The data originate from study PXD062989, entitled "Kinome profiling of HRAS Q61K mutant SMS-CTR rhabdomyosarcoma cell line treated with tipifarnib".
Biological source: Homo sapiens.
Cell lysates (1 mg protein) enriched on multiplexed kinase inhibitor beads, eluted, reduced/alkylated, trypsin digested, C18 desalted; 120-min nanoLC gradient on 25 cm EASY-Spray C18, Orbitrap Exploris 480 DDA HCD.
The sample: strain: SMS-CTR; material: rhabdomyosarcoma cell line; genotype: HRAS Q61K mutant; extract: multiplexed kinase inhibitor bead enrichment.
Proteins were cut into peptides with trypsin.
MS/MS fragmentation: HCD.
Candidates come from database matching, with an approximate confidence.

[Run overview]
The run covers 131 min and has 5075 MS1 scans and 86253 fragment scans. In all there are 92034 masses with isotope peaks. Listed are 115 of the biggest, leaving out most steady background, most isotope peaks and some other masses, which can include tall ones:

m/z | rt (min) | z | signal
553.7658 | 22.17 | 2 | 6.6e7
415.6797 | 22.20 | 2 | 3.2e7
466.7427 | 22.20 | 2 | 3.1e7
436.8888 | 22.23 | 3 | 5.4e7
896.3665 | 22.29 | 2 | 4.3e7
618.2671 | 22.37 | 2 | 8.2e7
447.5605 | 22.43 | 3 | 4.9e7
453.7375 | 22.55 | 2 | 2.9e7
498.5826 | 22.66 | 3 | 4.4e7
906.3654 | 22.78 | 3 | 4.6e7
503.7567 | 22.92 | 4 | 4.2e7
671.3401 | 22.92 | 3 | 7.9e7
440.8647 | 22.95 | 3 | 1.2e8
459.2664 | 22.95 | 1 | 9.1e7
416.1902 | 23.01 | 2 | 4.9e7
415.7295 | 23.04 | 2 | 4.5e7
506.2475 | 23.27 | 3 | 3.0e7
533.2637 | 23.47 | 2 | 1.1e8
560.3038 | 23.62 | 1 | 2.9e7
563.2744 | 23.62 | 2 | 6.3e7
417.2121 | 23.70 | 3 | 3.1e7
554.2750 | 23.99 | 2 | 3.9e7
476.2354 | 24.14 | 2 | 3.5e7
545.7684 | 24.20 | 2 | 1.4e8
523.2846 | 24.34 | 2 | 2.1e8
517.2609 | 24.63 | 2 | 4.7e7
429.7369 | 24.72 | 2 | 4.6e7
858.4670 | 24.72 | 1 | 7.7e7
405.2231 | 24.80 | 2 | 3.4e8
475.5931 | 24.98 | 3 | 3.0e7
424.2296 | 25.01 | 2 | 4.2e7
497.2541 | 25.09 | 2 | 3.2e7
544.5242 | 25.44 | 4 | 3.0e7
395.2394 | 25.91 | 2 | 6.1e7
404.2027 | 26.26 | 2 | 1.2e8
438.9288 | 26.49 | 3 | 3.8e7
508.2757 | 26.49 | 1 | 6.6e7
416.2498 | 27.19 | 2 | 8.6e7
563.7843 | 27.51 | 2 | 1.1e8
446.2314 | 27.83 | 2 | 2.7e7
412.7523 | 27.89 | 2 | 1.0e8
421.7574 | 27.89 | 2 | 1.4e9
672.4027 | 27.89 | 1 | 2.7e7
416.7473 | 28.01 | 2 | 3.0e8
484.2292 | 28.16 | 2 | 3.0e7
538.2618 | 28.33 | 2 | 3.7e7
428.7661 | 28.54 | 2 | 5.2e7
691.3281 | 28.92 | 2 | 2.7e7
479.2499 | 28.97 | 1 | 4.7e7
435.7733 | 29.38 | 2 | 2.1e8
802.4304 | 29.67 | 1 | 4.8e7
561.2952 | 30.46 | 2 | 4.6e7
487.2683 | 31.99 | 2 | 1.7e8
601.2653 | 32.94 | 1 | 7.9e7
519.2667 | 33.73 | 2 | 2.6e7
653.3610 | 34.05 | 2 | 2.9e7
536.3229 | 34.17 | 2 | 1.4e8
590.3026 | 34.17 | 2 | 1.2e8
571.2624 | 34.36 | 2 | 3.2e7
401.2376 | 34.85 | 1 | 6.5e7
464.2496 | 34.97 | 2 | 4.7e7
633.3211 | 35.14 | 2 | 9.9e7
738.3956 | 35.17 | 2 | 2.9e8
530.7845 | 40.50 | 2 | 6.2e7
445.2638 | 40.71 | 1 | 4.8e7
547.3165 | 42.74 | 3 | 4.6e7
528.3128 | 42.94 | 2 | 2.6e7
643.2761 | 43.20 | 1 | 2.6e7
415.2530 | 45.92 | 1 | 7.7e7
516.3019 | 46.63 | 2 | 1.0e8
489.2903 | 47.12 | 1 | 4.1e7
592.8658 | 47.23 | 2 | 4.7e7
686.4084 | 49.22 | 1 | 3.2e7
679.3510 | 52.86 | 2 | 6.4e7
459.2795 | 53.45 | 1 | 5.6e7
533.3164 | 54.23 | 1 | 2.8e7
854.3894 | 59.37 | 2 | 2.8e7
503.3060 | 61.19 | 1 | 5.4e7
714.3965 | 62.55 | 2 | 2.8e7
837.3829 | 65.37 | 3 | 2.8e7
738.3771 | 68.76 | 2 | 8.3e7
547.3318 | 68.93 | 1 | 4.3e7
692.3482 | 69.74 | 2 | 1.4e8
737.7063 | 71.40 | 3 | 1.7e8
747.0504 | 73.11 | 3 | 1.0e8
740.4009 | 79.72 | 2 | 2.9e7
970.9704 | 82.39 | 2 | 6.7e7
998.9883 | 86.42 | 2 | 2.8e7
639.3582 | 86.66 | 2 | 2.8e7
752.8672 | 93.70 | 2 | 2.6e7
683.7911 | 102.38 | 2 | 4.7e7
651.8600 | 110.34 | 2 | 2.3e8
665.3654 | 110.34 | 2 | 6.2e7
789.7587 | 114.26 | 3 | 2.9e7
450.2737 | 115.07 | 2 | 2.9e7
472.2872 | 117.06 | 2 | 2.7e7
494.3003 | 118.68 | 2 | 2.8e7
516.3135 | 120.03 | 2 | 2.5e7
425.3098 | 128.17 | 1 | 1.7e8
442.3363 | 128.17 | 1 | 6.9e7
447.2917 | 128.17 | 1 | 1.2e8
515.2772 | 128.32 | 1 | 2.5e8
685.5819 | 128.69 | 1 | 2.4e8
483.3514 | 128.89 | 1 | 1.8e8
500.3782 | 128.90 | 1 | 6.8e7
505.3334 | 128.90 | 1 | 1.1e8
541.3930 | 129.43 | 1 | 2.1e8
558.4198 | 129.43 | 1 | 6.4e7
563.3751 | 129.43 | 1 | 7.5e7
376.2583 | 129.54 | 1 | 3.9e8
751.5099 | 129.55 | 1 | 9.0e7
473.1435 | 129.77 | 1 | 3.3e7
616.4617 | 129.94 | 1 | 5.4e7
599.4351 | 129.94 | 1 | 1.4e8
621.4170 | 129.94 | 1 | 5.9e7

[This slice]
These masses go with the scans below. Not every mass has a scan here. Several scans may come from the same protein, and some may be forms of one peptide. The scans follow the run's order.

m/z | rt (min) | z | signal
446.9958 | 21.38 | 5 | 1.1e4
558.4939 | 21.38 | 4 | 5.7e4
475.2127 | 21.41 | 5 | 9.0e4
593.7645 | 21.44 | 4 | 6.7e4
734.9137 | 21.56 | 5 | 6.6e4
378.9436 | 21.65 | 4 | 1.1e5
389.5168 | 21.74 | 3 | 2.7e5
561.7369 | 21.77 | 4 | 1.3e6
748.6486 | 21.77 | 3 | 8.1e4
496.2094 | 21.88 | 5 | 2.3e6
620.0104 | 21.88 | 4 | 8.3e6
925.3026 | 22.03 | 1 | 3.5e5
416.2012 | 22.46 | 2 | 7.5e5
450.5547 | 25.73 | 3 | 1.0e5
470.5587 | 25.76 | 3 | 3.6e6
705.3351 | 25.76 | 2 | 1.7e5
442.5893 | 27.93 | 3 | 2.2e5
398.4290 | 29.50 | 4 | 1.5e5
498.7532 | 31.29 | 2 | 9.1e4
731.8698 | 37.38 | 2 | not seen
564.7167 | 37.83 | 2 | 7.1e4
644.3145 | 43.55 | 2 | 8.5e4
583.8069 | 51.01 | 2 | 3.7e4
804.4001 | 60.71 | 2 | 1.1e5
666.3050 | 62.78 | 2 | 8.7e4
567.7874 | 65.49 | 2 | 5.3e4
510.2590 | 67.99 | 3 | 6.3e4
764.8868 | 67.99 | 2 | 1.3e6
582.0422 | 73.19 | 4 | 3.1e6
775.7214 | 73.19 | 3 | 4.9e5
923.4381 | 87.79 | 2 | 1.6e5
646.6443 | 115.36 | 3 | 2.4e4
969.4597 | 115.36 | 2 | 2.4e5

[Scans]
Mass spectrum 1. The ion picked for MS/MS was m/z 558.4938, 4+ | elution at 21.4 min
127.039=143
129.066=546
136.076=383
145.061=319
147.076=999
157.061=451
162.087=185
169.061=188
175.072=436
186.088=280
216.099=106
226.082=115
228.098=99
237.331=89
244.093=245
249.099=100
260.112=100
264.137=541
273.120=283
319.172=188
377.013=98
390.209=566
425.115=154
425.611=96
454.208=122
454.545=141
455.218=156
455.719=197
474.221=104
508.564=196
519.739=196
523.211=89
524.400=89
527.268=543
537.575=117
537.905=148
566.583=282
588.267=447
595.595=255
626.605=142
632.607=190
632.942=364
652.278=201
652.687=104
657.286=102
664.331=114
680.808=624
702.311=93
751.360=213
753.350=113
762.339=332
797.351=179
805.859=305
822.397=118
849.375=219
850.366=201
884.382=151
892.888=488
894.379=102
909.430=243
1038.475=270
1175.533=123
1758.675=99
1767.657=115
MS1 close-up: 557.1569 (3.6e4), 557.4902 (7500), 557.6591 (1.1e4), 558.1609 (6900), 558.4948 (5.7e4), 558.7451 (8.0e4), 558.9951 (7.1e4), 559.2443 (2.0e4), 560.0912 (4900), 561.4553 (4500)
Peptide call: SSSGQSSSYGQHESASHHASGR (99%)
Explained peaks:
319.172: y3+
390.209: y4+
527.268: y5+
264.137: y5++
664.331: y6+
751.360: y7+
822.397: y8+
909.430: y9+
455.218: y9++
1038.475: y10+
519.739: y10++
1175.533: y11+
588.267: y11++
680.808: y13++
454.208: y13+++
762.339: y14++
508.564: y14+++
805.859: y15++
537.575: y15+++
849.375: y16++
566.583: y16+++
892.888: y17++
595.595: y17+++
657.286: y19+++
175.072: b2+
797.351: y15-NH3++
884.382: y17-NH3++
157.061: b2-H2O+
244.093: b3-H2O+
147.076: a2+
145.061: int SG
186.088: int GQ
216.099: int QS
273.120: int SGQ
136.076: Y immonium
454.545: y13+++ M+1
537.905: y15+++ M+1

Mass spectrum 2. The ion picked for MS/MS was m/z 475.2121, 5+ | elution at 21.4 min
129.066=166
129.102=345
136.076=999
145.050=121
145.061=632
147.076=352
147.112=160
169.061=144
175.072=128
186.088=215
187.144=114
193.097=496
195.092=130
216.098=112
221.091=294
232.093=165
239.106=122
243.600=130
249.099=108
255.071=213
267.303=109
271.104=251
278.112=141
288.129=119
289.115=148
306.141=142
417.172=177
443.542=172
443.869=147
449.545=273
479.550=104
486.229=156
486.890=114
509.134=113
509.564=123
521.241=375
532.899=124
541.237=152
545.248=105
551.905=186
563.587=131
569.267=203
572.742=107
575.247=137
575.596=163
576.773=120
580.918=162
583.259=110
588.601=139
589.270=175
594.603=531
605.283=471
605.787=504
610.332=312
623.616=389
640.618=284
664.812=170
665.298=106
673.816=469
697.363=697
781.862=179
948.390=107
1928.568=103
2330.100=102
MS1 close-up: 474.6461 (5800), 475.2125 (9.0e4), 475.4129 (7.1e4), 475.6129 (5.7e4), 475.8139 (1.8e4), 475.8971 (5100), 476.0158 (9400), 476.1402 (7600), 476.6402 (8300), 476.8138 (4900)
Peptide call: SGSGQSSGYSQHGSGSSHSSGYRK (99%)
Explained peaks:
147.112: y1+
610.332: y5+
697.363: y6+
576.773: y11++
605.283: y12++
673.816: y13++
449.545: y13+++
521.241: y15+++
575.596: y16+++
594.603: y17+++
623.616: y18+++
145.061: b2+
232.093: b3+
289.115: b4+
417.172: b5+
129.102: y1-H2O+
664.812: y13-H2O++
665.298: y13-NH3++
271.104: b4-H2O+
147.076: int SS-CO
175.072: int SS
186.088: int GQ
193.097: int GY-CO
216.098: int QS
221.091: int GY
136.076: Y immonium
605.787: y12++ M+1

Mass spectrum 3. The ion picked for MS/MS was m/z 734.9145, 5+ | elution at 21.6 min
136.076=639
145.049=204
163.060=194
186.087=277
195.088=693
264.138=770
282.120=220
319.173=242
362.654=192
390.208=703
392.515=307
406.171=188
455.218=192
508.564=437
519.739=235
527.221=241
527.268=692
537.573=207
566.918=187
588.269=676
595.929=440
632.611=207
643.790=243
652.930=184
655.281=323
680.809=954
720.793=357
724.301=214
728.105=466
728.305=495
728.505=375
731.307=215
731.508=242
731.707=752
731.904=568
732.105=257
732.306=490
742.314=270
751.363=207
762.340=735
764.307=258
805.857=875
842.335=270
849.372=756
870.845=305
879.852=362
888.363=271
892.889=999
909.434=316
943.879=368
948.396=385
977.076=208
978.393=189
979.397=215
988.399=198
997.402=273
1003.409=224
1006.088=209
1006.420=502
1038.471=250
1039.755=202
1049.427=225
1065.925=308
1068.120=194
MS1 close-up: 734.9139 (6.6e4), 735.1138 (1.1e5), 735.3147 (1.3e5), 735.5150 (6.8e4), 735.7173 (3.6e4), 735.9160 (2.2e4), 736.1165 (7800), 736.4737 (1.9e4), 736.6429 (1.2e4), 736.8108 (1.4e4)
Relative to scan 1, this peptide measures about 1439.59 Da heavier. Recurring here: scan 1's y11++, y13++, y14++, y14+++, y15++, y15+++, y16++ and y17++.
Peptide call: HGSTSGQSSSSGQHDSSSGQSSSYGQHESASHHASGR (90%)
Explained peaks:
319.173: y3+
390.208: y4+
527.268: y5+
264.138: y5++
751.363: y7+
909.434: y9+
455.218: y9++
1038.471: y10+
519.739: y10++
588.269: y11++
392.515: y11+++
680.809: y13++
762.340: y14++
508.564: y14+++
805.857: y15++
537.573: y15+++
849.372: y16++
892.889: y17++
977.076: y29+++
1006.088: y30+++
195.088: b2+
282.120: b3+
527.221: b6+
655.281: b7+
742.314: b8+
1003.409: b11+
720.793: b15++
764.307: b16++
879.852: b19++
943.879: b20++
643.790: y12-NH3++
724.301: b8-H2O+
362.654: b8-H2O++
406.171: b9-H2O++
842.335: b18-H2O++
870.845: b19-H2O++
978.393: b21-H2O++
731.307: parent-H2O^5
731.508: parent-NH3^5
186.087: int GQ
136.076: Y immonium
731.707: parent-NH3^5 M+1
731.904: parent-NH3^5 M+2
732.105: parent-NH3^5 M+3
1006.420: y30+++ M+1

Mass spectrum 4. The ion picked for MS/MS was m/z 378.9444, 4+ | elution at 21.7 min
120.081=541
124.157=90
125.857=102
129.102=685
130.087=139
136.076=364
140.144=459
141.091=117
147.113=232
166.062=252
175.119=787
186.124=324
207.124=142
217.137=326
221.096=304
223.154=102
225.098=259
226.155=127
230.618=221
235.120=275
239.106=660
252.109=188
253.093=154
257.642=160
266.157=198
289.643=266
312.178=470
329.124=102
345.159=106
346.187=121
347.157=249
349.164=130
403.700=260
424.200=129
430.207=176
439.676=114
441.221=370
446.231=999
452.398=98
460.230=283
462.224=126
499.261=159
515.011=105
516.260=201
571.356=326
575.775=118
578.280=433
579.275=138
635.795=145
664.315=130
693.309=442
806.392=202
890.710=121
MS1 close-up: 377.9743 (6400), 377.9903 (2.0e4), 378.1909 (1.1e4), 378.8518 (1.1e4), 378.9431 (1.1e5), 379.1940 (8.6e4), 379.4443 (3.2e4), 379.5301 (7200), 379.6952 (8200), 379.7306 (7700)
Peptide call: KPHNVMIDHEHR (99%)
Explained peaks:
175.119: y1+
312.178: y2+
441.221: y3+
578.280: y4+
289.643: y4++
693.309: y5+
347.157: y5++
806.392: y6+
403.700: y6++
575.775: y9++
462.224: y11+++
226.155: b2+
635.795: y10-NH3++
346.187: b3-NH3+
460.230: b4-NH3+
230.618: b4-NH3++
345.159: int NVM
349.164: int PHN
579.275: int PHNVM

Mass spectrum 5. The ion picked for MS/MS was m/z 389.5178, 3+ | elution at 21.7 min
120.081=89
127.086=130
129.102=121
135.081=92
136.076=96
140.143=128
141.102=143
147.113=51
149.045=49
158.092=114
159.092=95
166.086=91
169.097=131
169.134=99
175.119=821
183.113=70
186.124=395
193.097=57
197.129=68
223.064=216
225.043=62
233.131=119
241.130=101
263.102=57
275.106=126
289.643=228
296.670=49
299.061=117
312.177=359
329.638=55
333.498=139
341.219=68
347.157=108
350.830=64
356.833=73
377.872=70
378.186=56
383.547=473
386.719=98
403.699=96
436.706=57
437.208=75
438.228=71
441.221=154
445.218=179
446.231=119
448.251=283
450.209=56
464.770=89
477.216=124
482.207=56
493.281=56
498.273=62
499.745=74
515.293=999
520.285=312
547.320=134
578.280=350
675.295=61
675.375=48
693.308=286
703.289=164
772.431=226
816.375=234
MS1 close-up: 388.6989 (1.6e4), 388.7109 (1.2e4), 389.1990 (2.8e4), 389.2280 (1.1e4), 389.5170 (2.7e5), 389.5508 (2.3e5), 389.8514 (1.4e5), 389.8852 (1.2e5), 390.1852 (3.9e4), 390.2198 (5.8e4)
Against scan 4, the neutral mass is about 346.22 Da lighter. Shared peaks include that scan's y1+, y2+, y3+, y4+, y4++, y5+, y5++ and y6++.
Peptide call: NVM(+15.99)IDHEHR (99%)
Explained peaks:
175.119: y1+
312.177: y2+
441.221: y3+
578.280: y4+
289.643: y4++
693.308: y5+
347.157: y5++
403.699: y6++
477.216: y7++
158.092: y1-NH3+
675.295: y5-H2O+
445.218: y7-CH4SO++
186.124: a2+

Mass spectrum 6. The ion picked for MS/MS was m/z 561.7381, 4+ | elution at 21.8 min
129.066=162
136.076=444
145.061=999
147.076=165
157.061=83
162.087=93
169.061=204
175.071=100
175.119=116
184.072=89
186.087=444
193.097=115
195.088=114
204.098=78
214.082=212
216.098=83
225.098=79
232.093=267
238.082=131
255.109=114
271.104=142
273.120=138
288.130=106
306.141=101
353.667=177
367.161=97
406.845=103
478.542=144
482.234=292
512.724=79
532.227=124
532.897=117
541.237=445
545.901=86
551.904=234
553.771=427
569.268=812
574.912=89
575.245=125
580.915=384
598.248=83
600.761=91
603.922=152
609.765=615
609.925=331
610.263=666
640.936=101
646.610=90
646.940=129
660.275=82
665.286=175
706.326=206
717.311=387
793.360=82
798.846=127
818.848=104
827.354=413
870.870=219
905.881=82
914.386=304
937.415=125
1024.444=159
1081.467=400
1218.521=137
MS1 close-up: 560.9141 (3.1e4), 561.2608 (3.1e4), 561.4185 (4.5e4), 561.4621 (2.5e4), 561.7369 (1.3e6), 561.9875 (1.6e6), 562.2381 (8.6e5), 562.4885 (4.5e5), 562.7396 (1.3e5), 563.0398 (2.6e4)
Against scan 2, this peptide measures about 128.10 Da lighter. The peaks in common include that scan's b2+ and b3+. Moved by the same mass, divided by the ion's charge: scan 2's y5+ to 482.234 (y4+ here), y6+ to 569.268 (y5+ here), y11++ to 512.724 (y10++ here), y12++ to 541.237 (y11++ here), y13++ to 609.765 (y12++ here).
Peptide call: SGSGQSSGYSQHGSGSSHSSGYR (99%)
Explained peaks:
175.119: y1+
482.234: y4+
569.268: y5+
706.326: y6+
353.667: y6++
793.360: y7+
937.415: y9+
1024.444: y10+
512.724: y10++
1081.467: y11+
541.237: y11++
1218.521: y12+
609.765: y12++
406.845: y12+++
717.311: y14++
478.542: y14+++
798.846: y15++
532.897: y15+++
827.354: y16++
551.904: y16+++
870.870: y17++
580.915: y17+++
914.386: y18++
609.925: y18+++
145.061: b2+
232.093: b3+
532.227: y11-H2O++
600.761: y12-H2O++
665.286: y13-NH3++
818.848: y16-NH3++
214.082: b3-H2O+
271.104: b4-H2O+
204.098: a3+
147.076: int SS-CO
157.061: int SS-H2O
175.071: int SS
186.087: int GQ
195.088: int HG
216.098: int QS
225.098: int SH
255.109: int SGQ-H2O
273.120: int SGQ
136.076: Y immonium
610.263: y18+++ M+1

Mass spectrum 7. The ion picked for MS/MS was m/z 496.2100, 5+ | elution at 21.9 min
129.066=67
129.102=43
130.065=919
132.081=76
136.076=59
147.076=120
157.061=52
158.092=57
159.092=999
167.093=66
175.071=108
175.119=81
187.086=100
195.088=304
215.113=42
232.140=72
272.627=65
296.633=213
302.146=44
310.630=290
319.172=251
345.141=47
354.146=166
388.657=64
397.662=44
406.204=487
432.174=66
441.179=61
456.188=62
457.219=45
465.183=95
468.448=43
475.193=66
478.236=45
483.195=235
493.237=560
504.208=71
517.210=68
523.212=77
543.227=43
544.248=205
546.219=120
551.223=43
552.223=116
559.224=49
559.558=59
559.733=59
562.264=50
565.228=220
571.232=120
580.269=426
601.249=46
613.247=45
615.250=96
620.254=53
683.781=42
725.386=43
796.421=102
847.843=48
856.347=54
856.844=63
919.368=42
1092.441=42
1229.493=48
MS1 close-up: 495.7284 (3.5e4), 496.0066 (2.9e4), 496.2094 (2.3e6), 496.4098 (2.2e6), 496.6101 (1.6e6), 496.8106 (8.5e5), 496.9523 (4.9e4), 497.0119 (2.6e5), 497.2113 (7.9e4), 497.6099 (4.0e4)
Peptide call: HGSGSGHSSSYGQHGSGSGWSSSSGR (99%)
Explained peaks:
175.119: y1+
232.140: y2+
319.172: y3+
406.204: y4+
493.237: y5+
580.269: y6+
195.088: b2+
483.195: b6+
620.254: b7+
310.630: b7++
354.146: b8++
397.662: b9++
441.179: b10++
551.223: b12++
1229.493: b13+
615.250: b13++
683.781: b14++
456.188: b14+++
475.193: b15+++
504.208: b16+++
523.212: b17+++
552.223: b18+++
856.347: b19++
571.232: b19+++
158.092: y1-NH3+
215.113: y2-NH3+
302.146: y3-NH3+
465.183: b6-H2O+
345.141: b8-H2O++
388.657: b9-H2O++
432.174: b10-H2O++
167.093: a2+
147.076: int SS-CO
157.061: int SS-H2O
175.071: int SS
136.076: Y immonium
159.092: W immonium
856.844: b19++ M+1

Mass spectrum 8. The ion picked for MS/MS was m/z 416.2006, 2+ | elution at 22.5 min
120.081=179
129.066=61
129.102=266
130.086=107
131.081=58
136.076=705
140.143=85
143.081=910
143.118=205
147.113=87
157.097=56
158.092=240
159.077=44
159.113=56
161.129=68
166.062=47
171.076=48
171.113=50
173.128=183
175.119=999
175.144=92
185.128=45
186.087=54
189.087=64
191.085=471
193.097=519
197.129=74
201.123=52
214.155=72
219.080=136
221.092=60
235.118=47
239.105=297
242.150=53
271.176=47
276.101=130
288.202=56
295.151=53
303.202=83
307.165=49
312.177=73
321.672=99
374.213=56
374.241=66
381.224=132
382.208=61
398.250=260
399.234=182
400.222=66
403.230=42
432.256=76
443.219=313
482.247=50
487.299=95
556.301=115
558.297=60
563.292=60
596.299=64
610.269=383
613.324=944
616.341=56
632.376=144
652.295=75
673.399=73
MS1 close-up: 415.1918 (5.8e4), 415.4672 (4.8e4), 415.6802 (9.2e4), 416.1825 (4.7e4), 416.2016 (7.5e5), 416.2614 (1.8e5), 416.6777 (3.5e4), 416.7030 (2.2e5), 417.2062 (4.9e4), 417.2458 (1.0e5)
Peptide call: SMGIMHR (98%)
Explained peaks:
175.119: y1+
312.177: y2+
443.219: y3+
556.301: y4+
613.324: y5+
307.165: y5++
219.080: b2+
276.101: b3+
158.092: y1-NH3+
295.151: y2-NH3+
596.299: y5-NH3+
191.085: a2+

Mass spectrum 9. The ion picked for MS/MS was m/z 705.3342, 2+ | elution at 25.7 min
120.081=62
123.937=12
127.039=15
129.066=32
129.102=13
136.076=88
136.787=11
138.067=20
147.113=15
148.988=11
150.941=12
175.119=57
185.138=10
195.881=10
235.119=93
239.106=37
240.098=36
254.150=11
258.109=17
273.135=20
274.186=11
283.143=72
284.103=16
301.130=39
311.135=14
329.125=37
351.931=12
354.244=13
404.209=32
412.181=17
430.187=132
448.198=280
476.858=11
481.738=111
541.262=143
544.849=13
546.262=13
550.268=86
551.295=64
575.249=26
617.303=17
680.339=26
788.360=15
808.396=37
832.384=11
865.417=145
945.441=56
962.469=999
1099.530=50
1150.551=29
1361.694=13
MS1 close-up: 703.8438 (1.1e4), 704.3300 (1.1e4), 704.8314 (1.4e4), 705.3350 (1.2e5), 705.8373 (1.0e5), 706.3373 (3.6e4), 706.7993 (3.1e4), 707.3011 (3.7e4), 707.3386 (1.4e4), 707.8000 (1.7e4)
Peptide call: FYHPGQEYNVR (99%)
Explained peaks:
175.119: y1+
274.186: y2+
551.295: y4+
680.339: y5+
808.396: y6+
865.417: y7+
962.469: y8+
481.738: y8++
1099.530: y9+
550.268: y9++
448.198: b3+
430.187: b7++
945.441: y8-NH3+
541.262: y9-H2O++
283.143: a2+
235.119: int HP
240.098: int QE-H2O
258.109: int QE
273.135: int YH-CO
301.130: int YH
412.181: int PGQE
575.249: int PGQEY
120.081: F immonium
136.076: Y immonium

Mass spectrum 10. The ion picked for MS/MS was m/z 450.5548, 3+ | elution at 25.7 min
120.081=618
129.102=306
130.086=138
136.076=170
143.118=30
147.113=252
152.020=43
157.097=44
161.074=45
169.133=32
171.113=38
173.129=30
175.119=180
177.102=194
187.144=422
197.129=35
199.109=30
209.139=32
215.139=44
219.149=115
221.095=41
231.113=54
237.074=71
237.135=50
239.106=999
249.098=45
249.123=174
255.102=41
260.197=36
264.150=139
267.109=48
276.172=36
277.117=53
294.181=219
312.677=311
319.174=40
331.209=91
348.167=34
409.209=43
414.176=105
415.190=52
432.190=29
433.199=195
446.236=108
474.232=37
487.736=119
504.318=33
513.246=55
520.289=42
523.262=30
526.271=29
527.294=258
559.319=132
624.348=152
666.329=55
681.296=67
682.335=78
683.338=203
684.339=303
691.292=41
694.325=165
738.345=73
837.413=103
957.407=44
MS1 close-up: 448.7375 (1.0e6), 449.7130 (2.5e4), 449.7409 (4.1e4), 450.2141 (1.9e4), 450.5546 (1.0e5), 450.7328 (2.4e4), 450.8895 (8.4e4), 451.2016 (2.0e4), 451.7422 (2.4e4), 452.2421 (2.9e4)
Peptide call: VFEHVNNTDFK (99%)
Explained peaks:
147.113: y1+
294.181: y2+
409.209: y3+
738.345: y6+
837.413: y7+
487.736: y8++
513.246: b4+
129.102: y1-H2O+
130.086: y1-NH3+
276.172: y2-H2O+
219.149: a2+
414.176: int FEH
120.081: F immonium

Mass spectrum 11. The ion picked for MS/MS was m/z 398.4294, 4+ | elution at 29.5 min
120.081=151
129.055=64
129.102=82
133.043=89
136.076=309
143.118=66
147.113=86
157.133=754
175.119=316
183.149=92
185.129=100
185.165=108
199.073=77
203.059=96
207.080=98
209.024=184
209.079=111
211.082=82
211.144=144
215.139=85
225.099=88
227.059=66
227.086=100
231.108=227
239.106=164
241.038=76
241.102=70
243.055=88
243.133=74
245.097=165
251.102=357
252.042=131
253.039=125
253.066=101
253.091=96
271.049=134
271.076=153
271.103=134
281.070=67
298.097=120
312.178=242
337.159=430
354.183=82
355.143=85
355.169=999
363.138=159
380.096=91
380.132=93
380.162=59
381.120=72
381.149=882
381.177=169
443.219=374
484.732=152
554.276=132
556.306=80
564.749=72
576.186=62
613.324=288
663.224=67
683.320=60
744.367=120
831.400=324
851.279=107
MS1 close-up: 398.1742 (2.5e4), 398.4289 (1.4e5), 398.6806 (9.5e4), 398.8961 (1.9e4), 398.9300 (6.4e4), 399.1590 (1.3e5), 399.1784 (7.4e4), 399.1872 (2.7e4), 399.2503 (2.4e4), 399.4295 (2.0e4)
Relative to scan 8, the neutral mass is about 759.30 Da heavier. Recurring here: that scan's y1+, y2+, y3+, y4+ and y5+.
Peptide call: ALDYC(+57.02)HSMGIMHR (99%)
Explained peaks:
175.119: y1+
312.178: y2+
443.219: y3+
556.306: y4+
613.324: y5+
744.367: y6+
831.400: y7+
484.732: y8++
564.749: y9++
185.129: b2+
157.133: a2+
576.186: int DYC(+57.02)H
133.043: C(cam) immonium
136.076: Y immonium

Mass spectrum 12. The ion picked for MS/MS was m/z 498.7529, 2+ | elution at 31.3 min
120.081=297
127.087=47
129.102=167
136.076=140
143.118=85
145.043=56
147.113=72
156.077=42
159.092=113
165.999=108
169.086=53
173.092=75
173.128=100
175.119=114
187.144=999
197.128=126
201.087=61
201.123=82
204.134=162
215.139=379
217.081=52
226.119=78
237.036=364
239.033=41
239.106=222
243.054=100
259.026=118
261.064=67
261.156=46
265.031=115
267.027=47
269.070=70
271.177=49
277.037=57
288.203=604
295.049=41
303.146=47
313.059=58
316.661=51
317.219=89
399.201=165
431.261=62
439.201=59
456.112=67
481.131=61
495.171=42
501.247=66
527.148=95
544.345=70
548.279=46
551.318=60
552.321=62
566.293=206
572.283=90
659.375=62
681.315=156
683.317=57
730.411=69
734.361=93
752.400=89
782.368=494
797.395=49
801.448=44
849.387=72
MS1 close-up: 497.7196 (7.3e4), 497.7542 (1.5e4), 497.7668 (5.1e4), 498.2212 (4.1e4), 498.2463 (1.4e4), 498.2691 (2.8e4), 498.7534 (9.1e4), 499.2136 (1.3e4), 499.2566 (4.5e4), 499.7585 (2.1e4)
Peptide call: TLTDYDIR (99%)
Explained peaks:
175.119: y1+
288.203: y2+
566.293: y4+
681.315: y5+
782.368: y6+
215.139: b2+
271.177: y2-NH3+
548.279: y4-H2O+
197.128: b2-H2O+
187.144: a2+
217.081: int TD
495.171: int TDYD
136.076: Y immonium

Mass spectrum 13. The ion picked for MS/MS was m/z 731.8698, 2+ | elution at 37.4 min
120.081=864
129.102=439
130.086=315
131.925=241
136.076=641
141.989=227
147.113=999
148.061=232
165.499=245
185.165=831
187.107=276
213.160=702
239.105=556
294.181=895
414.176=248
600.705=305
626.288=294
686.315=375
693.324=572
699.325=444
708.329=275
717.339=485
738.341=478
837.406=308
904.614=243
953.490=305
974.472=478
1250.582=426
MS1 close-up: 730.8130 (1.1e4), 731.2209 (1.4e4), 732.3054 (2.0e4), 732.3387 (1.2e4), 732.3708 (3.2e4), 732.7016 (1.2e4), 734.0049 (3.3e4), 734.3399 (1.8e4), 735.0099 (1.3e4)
Compared with scan 10, this peptide measures about 113.08 Da heavier. Shared peaks include scan 10's y1+, y2+, y6+ and y7+.
Peptide call: LVFEHVNNTDFK (99%)
Explained peaks:
147.113: y1+
294.181: y2+
738.341: y6+
837.406: y7+
974.472: y8+
1250.582: y10+
213.160: b2+
953.490: b8+
129.102: y1-H2O+
130.086: y1-NH3+
185.165: a2+
414.176: int FEH
120.081: F immonium

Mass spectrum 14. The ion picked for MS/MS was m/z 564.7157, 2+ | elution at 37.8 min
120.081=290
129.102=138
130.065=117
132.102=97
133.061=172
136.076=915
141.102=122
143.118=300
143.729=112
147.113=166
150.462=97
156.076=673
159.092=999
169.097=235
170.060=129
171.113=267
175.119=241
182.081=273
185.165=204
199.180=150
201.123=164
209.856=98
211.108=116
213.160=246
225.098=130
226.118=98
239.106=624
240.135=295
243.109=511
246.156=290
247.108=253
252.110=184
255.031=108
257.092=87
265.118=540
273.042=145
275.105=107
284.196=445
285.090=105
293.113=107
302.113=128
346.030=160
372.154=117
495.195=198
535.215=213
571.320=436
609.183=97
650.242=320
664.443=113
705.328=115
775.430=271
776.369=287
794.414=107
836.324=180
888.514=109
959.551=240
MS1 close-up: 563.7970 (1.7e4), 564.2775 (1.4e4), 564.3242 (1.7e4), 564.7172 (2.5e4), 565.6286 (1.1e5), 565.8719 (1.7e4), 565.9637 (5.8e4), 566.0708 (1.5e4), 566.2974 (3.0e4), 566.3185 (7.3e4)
Peptide call: EYWDYESH (99%)
Explained peaks:
156.076: y1+
243.109: y2+
372.154: y3+
535.215: y4+
650.242: y5+
836.324: y6+
293.113: b2+
225.098: y2-H2O+
275.105: b2-H2O+
265.118: a2+
136.076: Y immonium
159.092: W immonium

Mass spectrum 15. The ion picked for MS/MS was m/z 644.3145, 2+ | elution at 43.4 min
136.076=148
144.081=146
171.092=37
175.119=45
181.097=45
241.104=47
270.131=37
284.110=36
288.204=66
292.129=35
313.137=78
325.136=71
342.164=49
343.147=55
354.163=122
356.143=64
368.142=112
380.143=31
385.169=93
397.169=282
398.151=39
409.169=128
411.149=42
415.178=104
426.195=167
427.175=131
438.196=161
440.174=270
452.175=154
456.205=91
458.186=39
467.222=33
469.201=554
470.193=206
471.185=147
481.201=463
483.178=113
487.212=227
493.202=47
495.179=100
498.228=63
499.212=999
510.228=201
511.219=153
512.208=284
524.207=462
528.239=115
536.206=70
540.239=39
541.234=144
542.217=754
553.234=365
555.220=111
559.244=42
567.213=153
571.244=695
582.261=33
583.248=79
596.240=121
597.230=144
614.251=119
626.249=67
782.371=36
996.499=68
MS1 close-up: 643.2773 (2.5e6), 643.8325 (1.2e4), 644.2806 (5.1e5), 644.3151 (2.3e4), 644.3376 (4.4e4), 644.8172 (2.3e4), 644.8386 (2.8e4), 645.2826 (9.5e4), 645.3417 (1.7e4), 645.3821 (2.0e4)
Peptide call: no peptide assigned

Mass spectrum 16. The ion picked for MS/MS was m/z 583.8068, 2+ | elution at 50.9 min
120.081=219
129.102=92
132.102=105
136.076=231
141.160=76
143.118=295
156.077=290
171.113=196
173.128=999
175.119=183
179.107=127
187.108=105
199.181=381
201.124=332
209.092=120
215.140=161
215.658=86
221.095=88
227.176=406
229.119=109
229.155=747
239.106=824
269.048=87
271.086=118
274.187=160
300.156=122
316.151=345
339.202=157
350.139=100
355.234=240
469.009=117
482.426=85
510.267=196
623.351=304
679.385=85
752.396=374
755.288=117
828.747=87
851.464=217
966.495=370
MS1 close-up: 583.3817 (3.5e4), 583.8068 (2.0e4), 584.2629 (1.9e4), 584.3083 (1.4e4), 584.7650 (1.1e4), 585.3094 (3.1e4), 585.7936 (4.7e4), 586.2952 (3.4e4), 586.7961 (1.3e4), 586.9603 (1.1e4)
Peptide call: SLDVEIATYR (99%)
Explained peaks:
175.119: y1+
510.267: y4+
623.351: y5+
752.396: y6+
851.464: y7+
966.495: y8+
201.124: b2+
316.151: b3+
173.128: a2+
136.076: Y immonium

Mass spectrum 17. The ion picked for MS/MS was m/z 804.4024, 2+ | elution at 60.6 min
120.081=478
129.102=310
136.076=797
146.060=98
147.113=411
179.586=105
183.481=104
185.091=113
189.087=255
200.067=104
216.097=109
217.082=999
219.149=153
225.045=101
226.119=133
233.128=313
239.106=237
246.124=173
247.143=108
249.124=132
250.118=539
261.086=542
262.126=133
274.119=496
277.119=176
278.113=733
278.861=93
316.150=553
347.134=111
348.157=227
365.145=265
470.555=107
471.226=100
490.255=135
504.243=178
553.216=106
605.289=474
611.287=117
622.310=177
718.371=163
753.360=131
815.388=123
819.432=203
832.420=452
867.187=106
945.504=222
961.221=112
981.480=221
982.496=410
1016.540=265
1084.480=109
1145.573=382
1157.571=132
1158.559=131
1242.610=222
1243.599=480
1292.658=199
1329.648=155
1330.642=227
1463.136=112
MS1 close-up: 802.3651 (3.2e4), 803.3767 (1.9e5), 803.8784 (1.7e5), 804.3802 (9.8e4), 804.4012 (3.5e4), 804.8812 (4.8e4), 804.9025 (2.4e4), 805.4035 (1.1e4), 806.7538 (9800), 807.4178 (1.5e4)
Peptide call: SEVFEAINITNNEK (99%)
Explained peaks:
147.113: y1+
504.243: y4+
605.289: y5+
718.371: y6+
832.420: y7+
945.504: y8+
1016.540: y9+
1145.573: y10+
1292.658: y11+
217.082: b2+
316.150: b3+
129.102: y1-H2O+
815.388: y7-NH3+
189.087: a2+
348.157: int FEA
120.081: F immonium

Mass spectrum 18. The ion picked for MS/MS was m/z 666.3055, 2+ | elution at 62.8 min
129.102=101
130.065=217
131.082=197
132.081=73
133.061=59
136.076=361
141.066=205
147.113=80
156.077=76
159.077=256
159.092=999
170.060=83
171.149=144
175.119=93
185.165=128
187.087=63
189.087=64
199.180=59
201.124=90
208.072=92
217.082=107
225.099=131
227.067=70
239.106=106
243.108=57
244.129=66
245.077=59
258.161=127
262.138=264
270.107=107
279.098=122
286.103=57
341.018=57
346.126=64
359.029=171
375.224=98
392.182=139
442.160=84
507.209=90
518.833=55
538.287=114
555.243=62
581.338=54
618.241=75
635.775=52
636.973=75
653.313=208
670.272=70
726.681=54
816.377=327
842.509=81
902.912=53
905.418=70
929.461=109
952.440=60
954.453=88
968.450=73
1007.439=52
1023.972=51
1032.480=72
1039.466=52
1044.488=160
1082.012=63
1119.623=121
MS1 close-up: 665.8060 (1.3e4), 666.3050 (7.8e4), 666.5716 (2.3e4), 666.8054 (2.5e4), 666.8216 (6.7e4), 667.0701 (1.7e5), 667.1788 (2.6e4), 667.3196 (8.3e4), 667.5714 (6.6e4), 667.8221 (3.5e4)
Peptide call: GTEDLYDYIDK (99%)
Explained peaks:
147.113: y1+
262.138: y2+
375.224: y3+
538.287: y4+
653.313: y5+
816.377: y6+
929.461: y7+
1044.488: y8+
159.077: b2+
129.102: y1-H2O+
244.129: y2-H2O+
141.066: b2-H2O+
270.107: b3-H2O+
131.082: a2+
346.126: int TED
392.182: int DLY
442.160: int YDY
507.209: int DLYD
555.243: int LYDY
136.076: Y immonium

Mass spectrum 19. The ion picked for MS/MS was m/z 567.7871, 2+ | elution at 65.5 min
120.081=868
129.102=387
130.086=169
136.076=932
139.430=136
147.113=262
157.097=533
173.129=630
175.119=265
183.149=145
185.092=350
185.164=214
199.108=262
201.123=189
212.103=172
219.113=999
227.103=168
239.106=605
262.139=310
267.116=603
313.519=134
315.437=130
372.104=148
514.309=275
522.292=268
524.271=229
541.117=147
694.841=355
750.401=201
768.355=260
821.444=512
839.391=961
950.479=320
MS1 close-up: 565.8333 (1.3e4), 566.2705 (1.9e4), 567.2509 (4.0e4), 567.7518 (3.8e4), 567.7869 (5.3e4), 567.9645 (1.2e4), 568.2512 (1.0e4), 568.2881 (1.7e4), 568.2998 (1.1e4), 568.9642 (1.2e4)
Peptide call: SPEALDFLDK (99%)
Explained peaks:
147.113: y1+
262.139: y2+
522.292: y4+
750.401: y6+
821.444: y7+
950.479: y8+
524.271: y9++
185.092: b2+
129.102: y1-H2O+
130.086: y1-NH3+
157.097: a2+
120.081: F immonium

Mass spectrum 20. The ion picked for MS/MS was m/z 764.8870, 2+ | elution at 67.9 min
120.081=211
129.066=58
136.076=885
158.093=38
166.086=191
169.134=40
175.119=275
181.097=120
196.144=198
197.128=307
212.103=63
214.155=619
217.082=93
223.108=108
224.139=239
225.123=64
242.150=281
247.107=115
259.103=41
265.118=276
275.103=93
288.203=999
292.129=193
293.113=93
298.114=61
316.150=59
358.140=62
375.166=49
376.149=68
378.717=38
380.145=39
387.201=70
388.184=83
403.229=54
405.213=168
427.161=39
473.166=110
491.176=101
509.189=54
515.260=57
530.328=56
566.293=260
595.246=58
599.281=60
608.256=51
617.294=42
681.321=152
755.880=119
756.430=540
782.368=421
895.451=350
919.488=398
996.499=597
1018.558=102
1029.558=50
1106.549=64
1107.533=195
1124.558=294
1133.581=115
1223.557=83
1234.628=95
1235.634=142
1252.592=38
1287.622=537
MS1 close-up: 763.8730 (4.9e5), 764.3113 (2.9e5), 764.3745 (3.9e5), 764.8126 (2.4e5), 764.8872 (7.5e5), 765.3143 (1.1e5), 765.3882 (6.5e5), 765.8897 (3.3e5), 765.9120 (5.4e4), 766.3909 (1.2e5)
Relative to scan 12, the neutral mass is about 532.27 Da heavier. Shared peaks include scan 12's y1+, y2+, y4+, y5+ and y6+.
Peptide call: QLYQTLTDYDIR (99%)
Explained peaks:
175.119: y1+
288.203: y2+
403.229: y3+
566.293: y4+
681.321: y5+
782.368: y6+
895.451: y7+
996.499: y8+
1124.558: y9+
1287.622: y10+
242.150: b2+
405.213: b3+
158.093: y1-NH3+
1106.549: y9-H2O+
1107.533: y9-NH3+
224.139: b2-H2O+
225.123: b2-NH3+
387.201: b3-H2O+
388.184: b3-NH3+
515.260: b4-H2O+
617.294: b5-NH3+
1223.557: b10-H2O+
214.155: a2+
755.880: parent-H2O++
217.082: int TD
292.129: int YQ
380.145: int TDY
136.076: Y immonium

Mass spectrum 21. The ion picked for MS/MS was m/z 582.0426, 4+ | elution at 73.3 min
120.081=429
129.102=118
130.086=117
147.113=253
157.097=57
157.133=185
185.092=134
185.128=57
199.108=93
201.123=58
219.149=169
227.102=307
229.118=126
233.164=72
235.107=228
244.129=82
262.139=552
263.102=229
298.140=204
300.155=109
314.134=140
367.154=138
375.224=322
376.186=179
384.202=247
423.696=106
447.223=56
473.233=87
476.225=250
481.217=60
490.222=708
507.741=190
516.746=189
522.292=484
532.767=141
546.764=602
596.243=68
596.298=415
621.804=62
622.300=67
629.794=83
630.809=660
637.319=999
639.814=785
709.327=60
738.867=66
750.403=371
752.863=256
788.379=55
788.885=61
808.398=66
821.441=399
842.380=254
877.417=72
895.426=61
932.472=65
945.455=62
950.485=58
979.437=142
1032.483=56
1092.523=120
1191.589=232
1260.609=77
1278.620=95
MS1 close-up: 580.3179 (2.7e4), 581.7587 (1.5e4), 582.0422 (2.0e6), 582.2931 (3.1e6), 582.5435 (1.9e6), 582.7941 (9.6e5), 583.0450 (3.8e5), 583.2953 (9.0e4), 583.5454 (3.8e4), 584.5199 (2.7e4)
Against scan 19, this peptide measures about 1190.58 Da heavier. Shared peaks include scan 19's y1+, y2+, y4+, y6+, y7+ and y8+.
Peptide call: FVHSENQHLVSPEALDFLDK (99%)
Explained peaks:
147.113: y1+
262.139: y2+
375.224: y3+
522.292: y4+
637.319: y5+
750.403: y6+
821.441: y7+
950.485: y8+
384.202: b3+
842.380: b7+
979.437: b8+
490.222: b8++
1092.523: b9+
546.764: b9++
1191.589: b10+
596.298: b10++
1278.620: b11+
639.814: b11++
752.863: b13++
788.379: b14++
129.102: y1-H2O+
130.086: y1-NH3+
244.129: y2-H2O+
932.472: y8-H2O+
481.217: b8-H2O++
1260.609: b11-H2O+
630.809: b11-H2O++
219.149: a2+
157.097: int SP-CO
157.133: int AL-CO
185.092: int SP
185.128: int AL
199.108: int PE-CO
201.123: int LD-CO
227.102: int PE
229.118: int LD
235.107: int DF-CO
263.102: int DF
298.140: int PEA
300.155: int ALD
314.134: int SPE
376.186: int LDF
447.223: int ALDF
120.081: F immonium
788.885: b14++ M+1

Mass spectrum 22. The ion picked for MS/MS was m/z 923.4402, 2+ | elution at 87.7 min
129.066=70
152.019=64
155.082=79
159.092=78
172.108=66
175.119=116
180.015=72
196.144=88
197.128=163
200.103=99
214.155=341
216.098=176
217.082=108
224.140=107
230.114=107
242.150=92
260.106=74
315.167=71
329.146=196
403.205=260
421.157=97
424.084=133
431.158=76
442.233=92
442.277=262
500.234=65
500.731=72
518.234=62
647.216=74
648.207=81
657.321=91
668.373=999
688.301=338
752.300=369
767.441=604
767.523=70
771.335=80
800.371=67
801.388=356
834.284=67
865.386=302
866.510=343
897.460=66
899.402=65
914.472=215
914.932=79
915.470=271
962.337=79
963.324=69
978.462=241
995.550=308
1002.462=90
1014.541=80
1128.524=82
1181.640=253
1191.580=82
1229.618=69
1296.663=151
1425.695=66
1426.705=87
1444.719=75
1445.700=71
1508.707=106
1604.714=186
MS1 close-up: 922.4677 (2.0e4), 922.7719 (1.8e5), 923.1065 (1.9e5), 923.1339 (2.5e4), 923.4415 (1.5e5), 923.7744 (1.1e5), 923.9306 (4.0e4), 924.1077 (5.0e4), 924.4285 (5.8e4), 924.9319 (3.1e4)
Peptide call: THISDTNVILSM(+15.99)DNNR (98%)
Explained peaks:
175.119: y1+
403.205: y3+
518.234: y4+
752.300: y6+
865.386: y7+
978.462: y8+
1191.580: y10+
688.301: y6-CH4SO+
801.388: y7-CH4SO+
914.472: y8-CH4SO+
914.932: parent-NH3++

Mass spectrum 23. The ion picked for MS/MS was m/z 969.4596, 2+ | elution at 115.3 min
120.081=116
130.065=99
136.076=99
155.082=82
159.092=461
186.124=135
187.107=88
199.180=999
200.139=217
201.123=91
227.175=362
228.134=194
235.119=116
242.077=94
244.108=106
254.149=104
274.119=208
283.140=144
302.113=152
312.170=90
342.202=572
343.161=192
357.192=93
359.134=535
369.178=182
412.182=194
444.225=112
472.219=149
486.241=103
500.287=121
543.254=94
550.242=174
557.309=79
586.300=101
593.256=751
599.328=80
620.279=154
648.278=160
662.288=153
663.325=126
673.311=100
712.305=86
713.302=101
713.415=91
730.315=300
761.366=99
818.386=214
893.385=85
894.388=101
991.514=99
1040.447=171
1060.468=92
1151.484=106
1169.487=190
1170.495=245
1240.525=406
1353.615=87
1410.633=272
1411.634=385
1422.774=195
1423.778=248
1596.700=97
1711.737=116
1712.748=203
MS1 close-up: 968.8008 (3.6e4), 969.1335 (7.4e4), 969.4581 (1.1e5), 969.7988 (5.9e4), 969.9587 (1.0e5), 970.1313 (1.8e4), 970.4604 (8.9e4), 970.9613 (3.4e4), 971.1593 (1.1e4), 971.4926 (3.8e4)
Peptide call: LIDWGLAEFYHPGQEY (99%)
Explained peaks:
593.256: y5+
730.315: y6+
893.385: y7+
1040.447: y8+
1169.487: y9+
1240.525: y10+
1353.615: y11+
1410.633: y12+
1596.700: y13+
1711.737: y14+
227.175: b2+
342.202: b3+
712.305: y6-H2O+
1151.484: y9-H2O+
199.180: a2+
155.082: int PG
235.119: int HP
244.108: int WG
274.119: int DW-CO
283.140: int PGQ
302.113: int DW
357.192: int WGL
359.134: int DWG
412.182: int PGQE
472.219: int IDWG
120.081: F immonium
136.076: Y immonium
159.092: W immonium
1170.495: y9+ M+1
1411.634: y12+ M+1
1712.748: y14+ M+1

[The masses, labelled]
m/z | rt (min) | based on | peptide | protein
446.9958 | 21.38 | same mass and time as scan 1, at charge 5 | SSSGQSSSYGQHESASHHASGR | HRNR, a contaminant
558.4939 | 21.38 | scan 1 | SSSGQSSSYGQHESASHHASGR | HRNR, a contaminant
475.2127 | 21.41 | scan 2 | SGSGQSSGYSQHGSGSSHSSGYRK | HRNR, a contaminant
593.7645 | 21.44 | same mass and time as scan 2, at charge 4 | SGSGQSSGYSQHGSGSSHSSGYRK | HRNR, a contaminant
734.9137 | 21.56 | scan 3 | HGSTSGQSSSSGQHDSSSGQSSSYGQHESASHHASGR | HRNR, a contaminant
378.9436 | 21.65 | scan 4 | KPHNVMIDHEHR | CSNK2A1 (or a close relative)
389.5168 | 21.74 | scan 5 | NVM(+15.99)IDHEHR | CSNK2A1 (or a close relative)
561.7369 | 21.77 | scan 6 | SGSGQSSGYSQHGSGSSHSSGYR | HRNR, a contaminant
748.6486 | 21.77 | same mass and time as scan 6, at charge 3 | SGSGQSSGYSQHGSGSSHSSGYR | HRNR, a contaminant
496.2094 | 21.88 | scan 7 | HGSGSGHSSSYGQHGSGSGWSSSSGR | HRNR, a contaminant
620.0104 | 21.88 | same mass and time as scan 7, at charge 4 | HGSGSGHSSSYGQHGSGSGWSSSSGR | HRNR, a contaminant
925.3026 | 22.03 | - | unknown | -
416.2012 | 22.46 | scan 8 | SMGIMHR | CSNK2A1 (or a close relative)
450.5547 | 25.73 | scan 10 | VFEHVNNTDFK | CSNK2A1 (or a close relative)
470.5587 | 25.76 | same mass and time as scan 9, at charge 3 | FYHPGQEYNVR | CSNK2A1 (or a close relative)
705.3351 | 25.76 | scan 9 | FYHPGQEYNVR | CSNK2A1 (or a close relative)
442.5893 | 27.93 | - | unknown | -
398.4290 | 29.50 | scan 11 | ALDYC(+57.02)HSMGIMHR | CSNK2A1 (or a close relative)
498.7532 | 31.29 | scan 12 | TLTDYDIR | CSNK2A1 (or a close relative)
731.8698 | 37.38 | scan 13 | LVFEHVNNTDFK | CSNK2A1 (or a close relative)
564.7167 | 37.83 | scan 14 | EYWDYESH | CSNK2A1 (or a close relative)
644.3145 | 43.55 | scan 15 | unknown | -
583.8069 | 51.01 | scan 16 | SLDVEIATYR | KRT77 (or a close relative), a contaminant
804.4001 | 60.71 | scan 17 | SEVFEAINITNNEK | CSNK2A1 (or a close relative)
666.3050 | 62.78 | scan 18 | GTEDLYDYIDK | CSNK2A1
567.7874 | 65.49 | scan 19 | SPEALDFLDK | CSNK2A1 (or a close relative)
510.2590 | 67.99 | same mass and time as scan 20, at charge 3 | QLYQTLTDYDIR | CSNK2A1 (or a close relative)
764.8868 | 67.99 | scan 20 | QLYQTLTDYDIR | CSNK2A1 (or a close relative)
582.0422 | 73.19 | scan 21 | FVHSENQHLVSPEALDFLDK | CSNK2A1 (or a close relative)
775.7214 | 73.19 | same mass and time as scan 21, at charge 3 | FVHSENQHLVSPEALDFLDK | CSNK2A1 (or a close relative)
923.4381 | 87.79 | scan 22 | THISDTNVILSM(+15.99)DNNR | KRT77 (or a close relative), a contaminant
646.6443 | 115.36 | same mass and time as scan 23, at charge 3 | LIDWGLAEFYHPGQEY | CSNK2A1 (or a close relative)
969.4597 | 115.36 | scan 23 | LIDWGLAEFYHPGQEY | CSNK2A1 (or a close relative)

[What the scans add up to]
- Scans 1, 2, 3, 6 and 7: 5 peptides of Hornerin (HRNR, Q86YZ3), a common contaminant. These scans cover residues 705-728, 844-880 and 1365-1390 of its 2850 residues.
- Scans 4, 5, 8, 9, 10, 11, 12, 13, 14, 17, 18, 19, 20, 21 and 23: 15 peptides of Casein kinase II subunit alpha (CSNK2A1, P68400). These scans cover residues 22-29, 51-64, 111-134, 143-155, 158-169, 173-191, 250-260 and 284-303 of its 391 residues. 14 of the peptides could also come from a close relative.
- Scans 16 and 22: 2 peptides of Keratin, type II cytoskeletal 1b (KRT77, Q7Z794), a common contaminant. These scans cover residues 312-327 and 458-467 of its 578 residues. 1 of the peptides could also come from a close relative.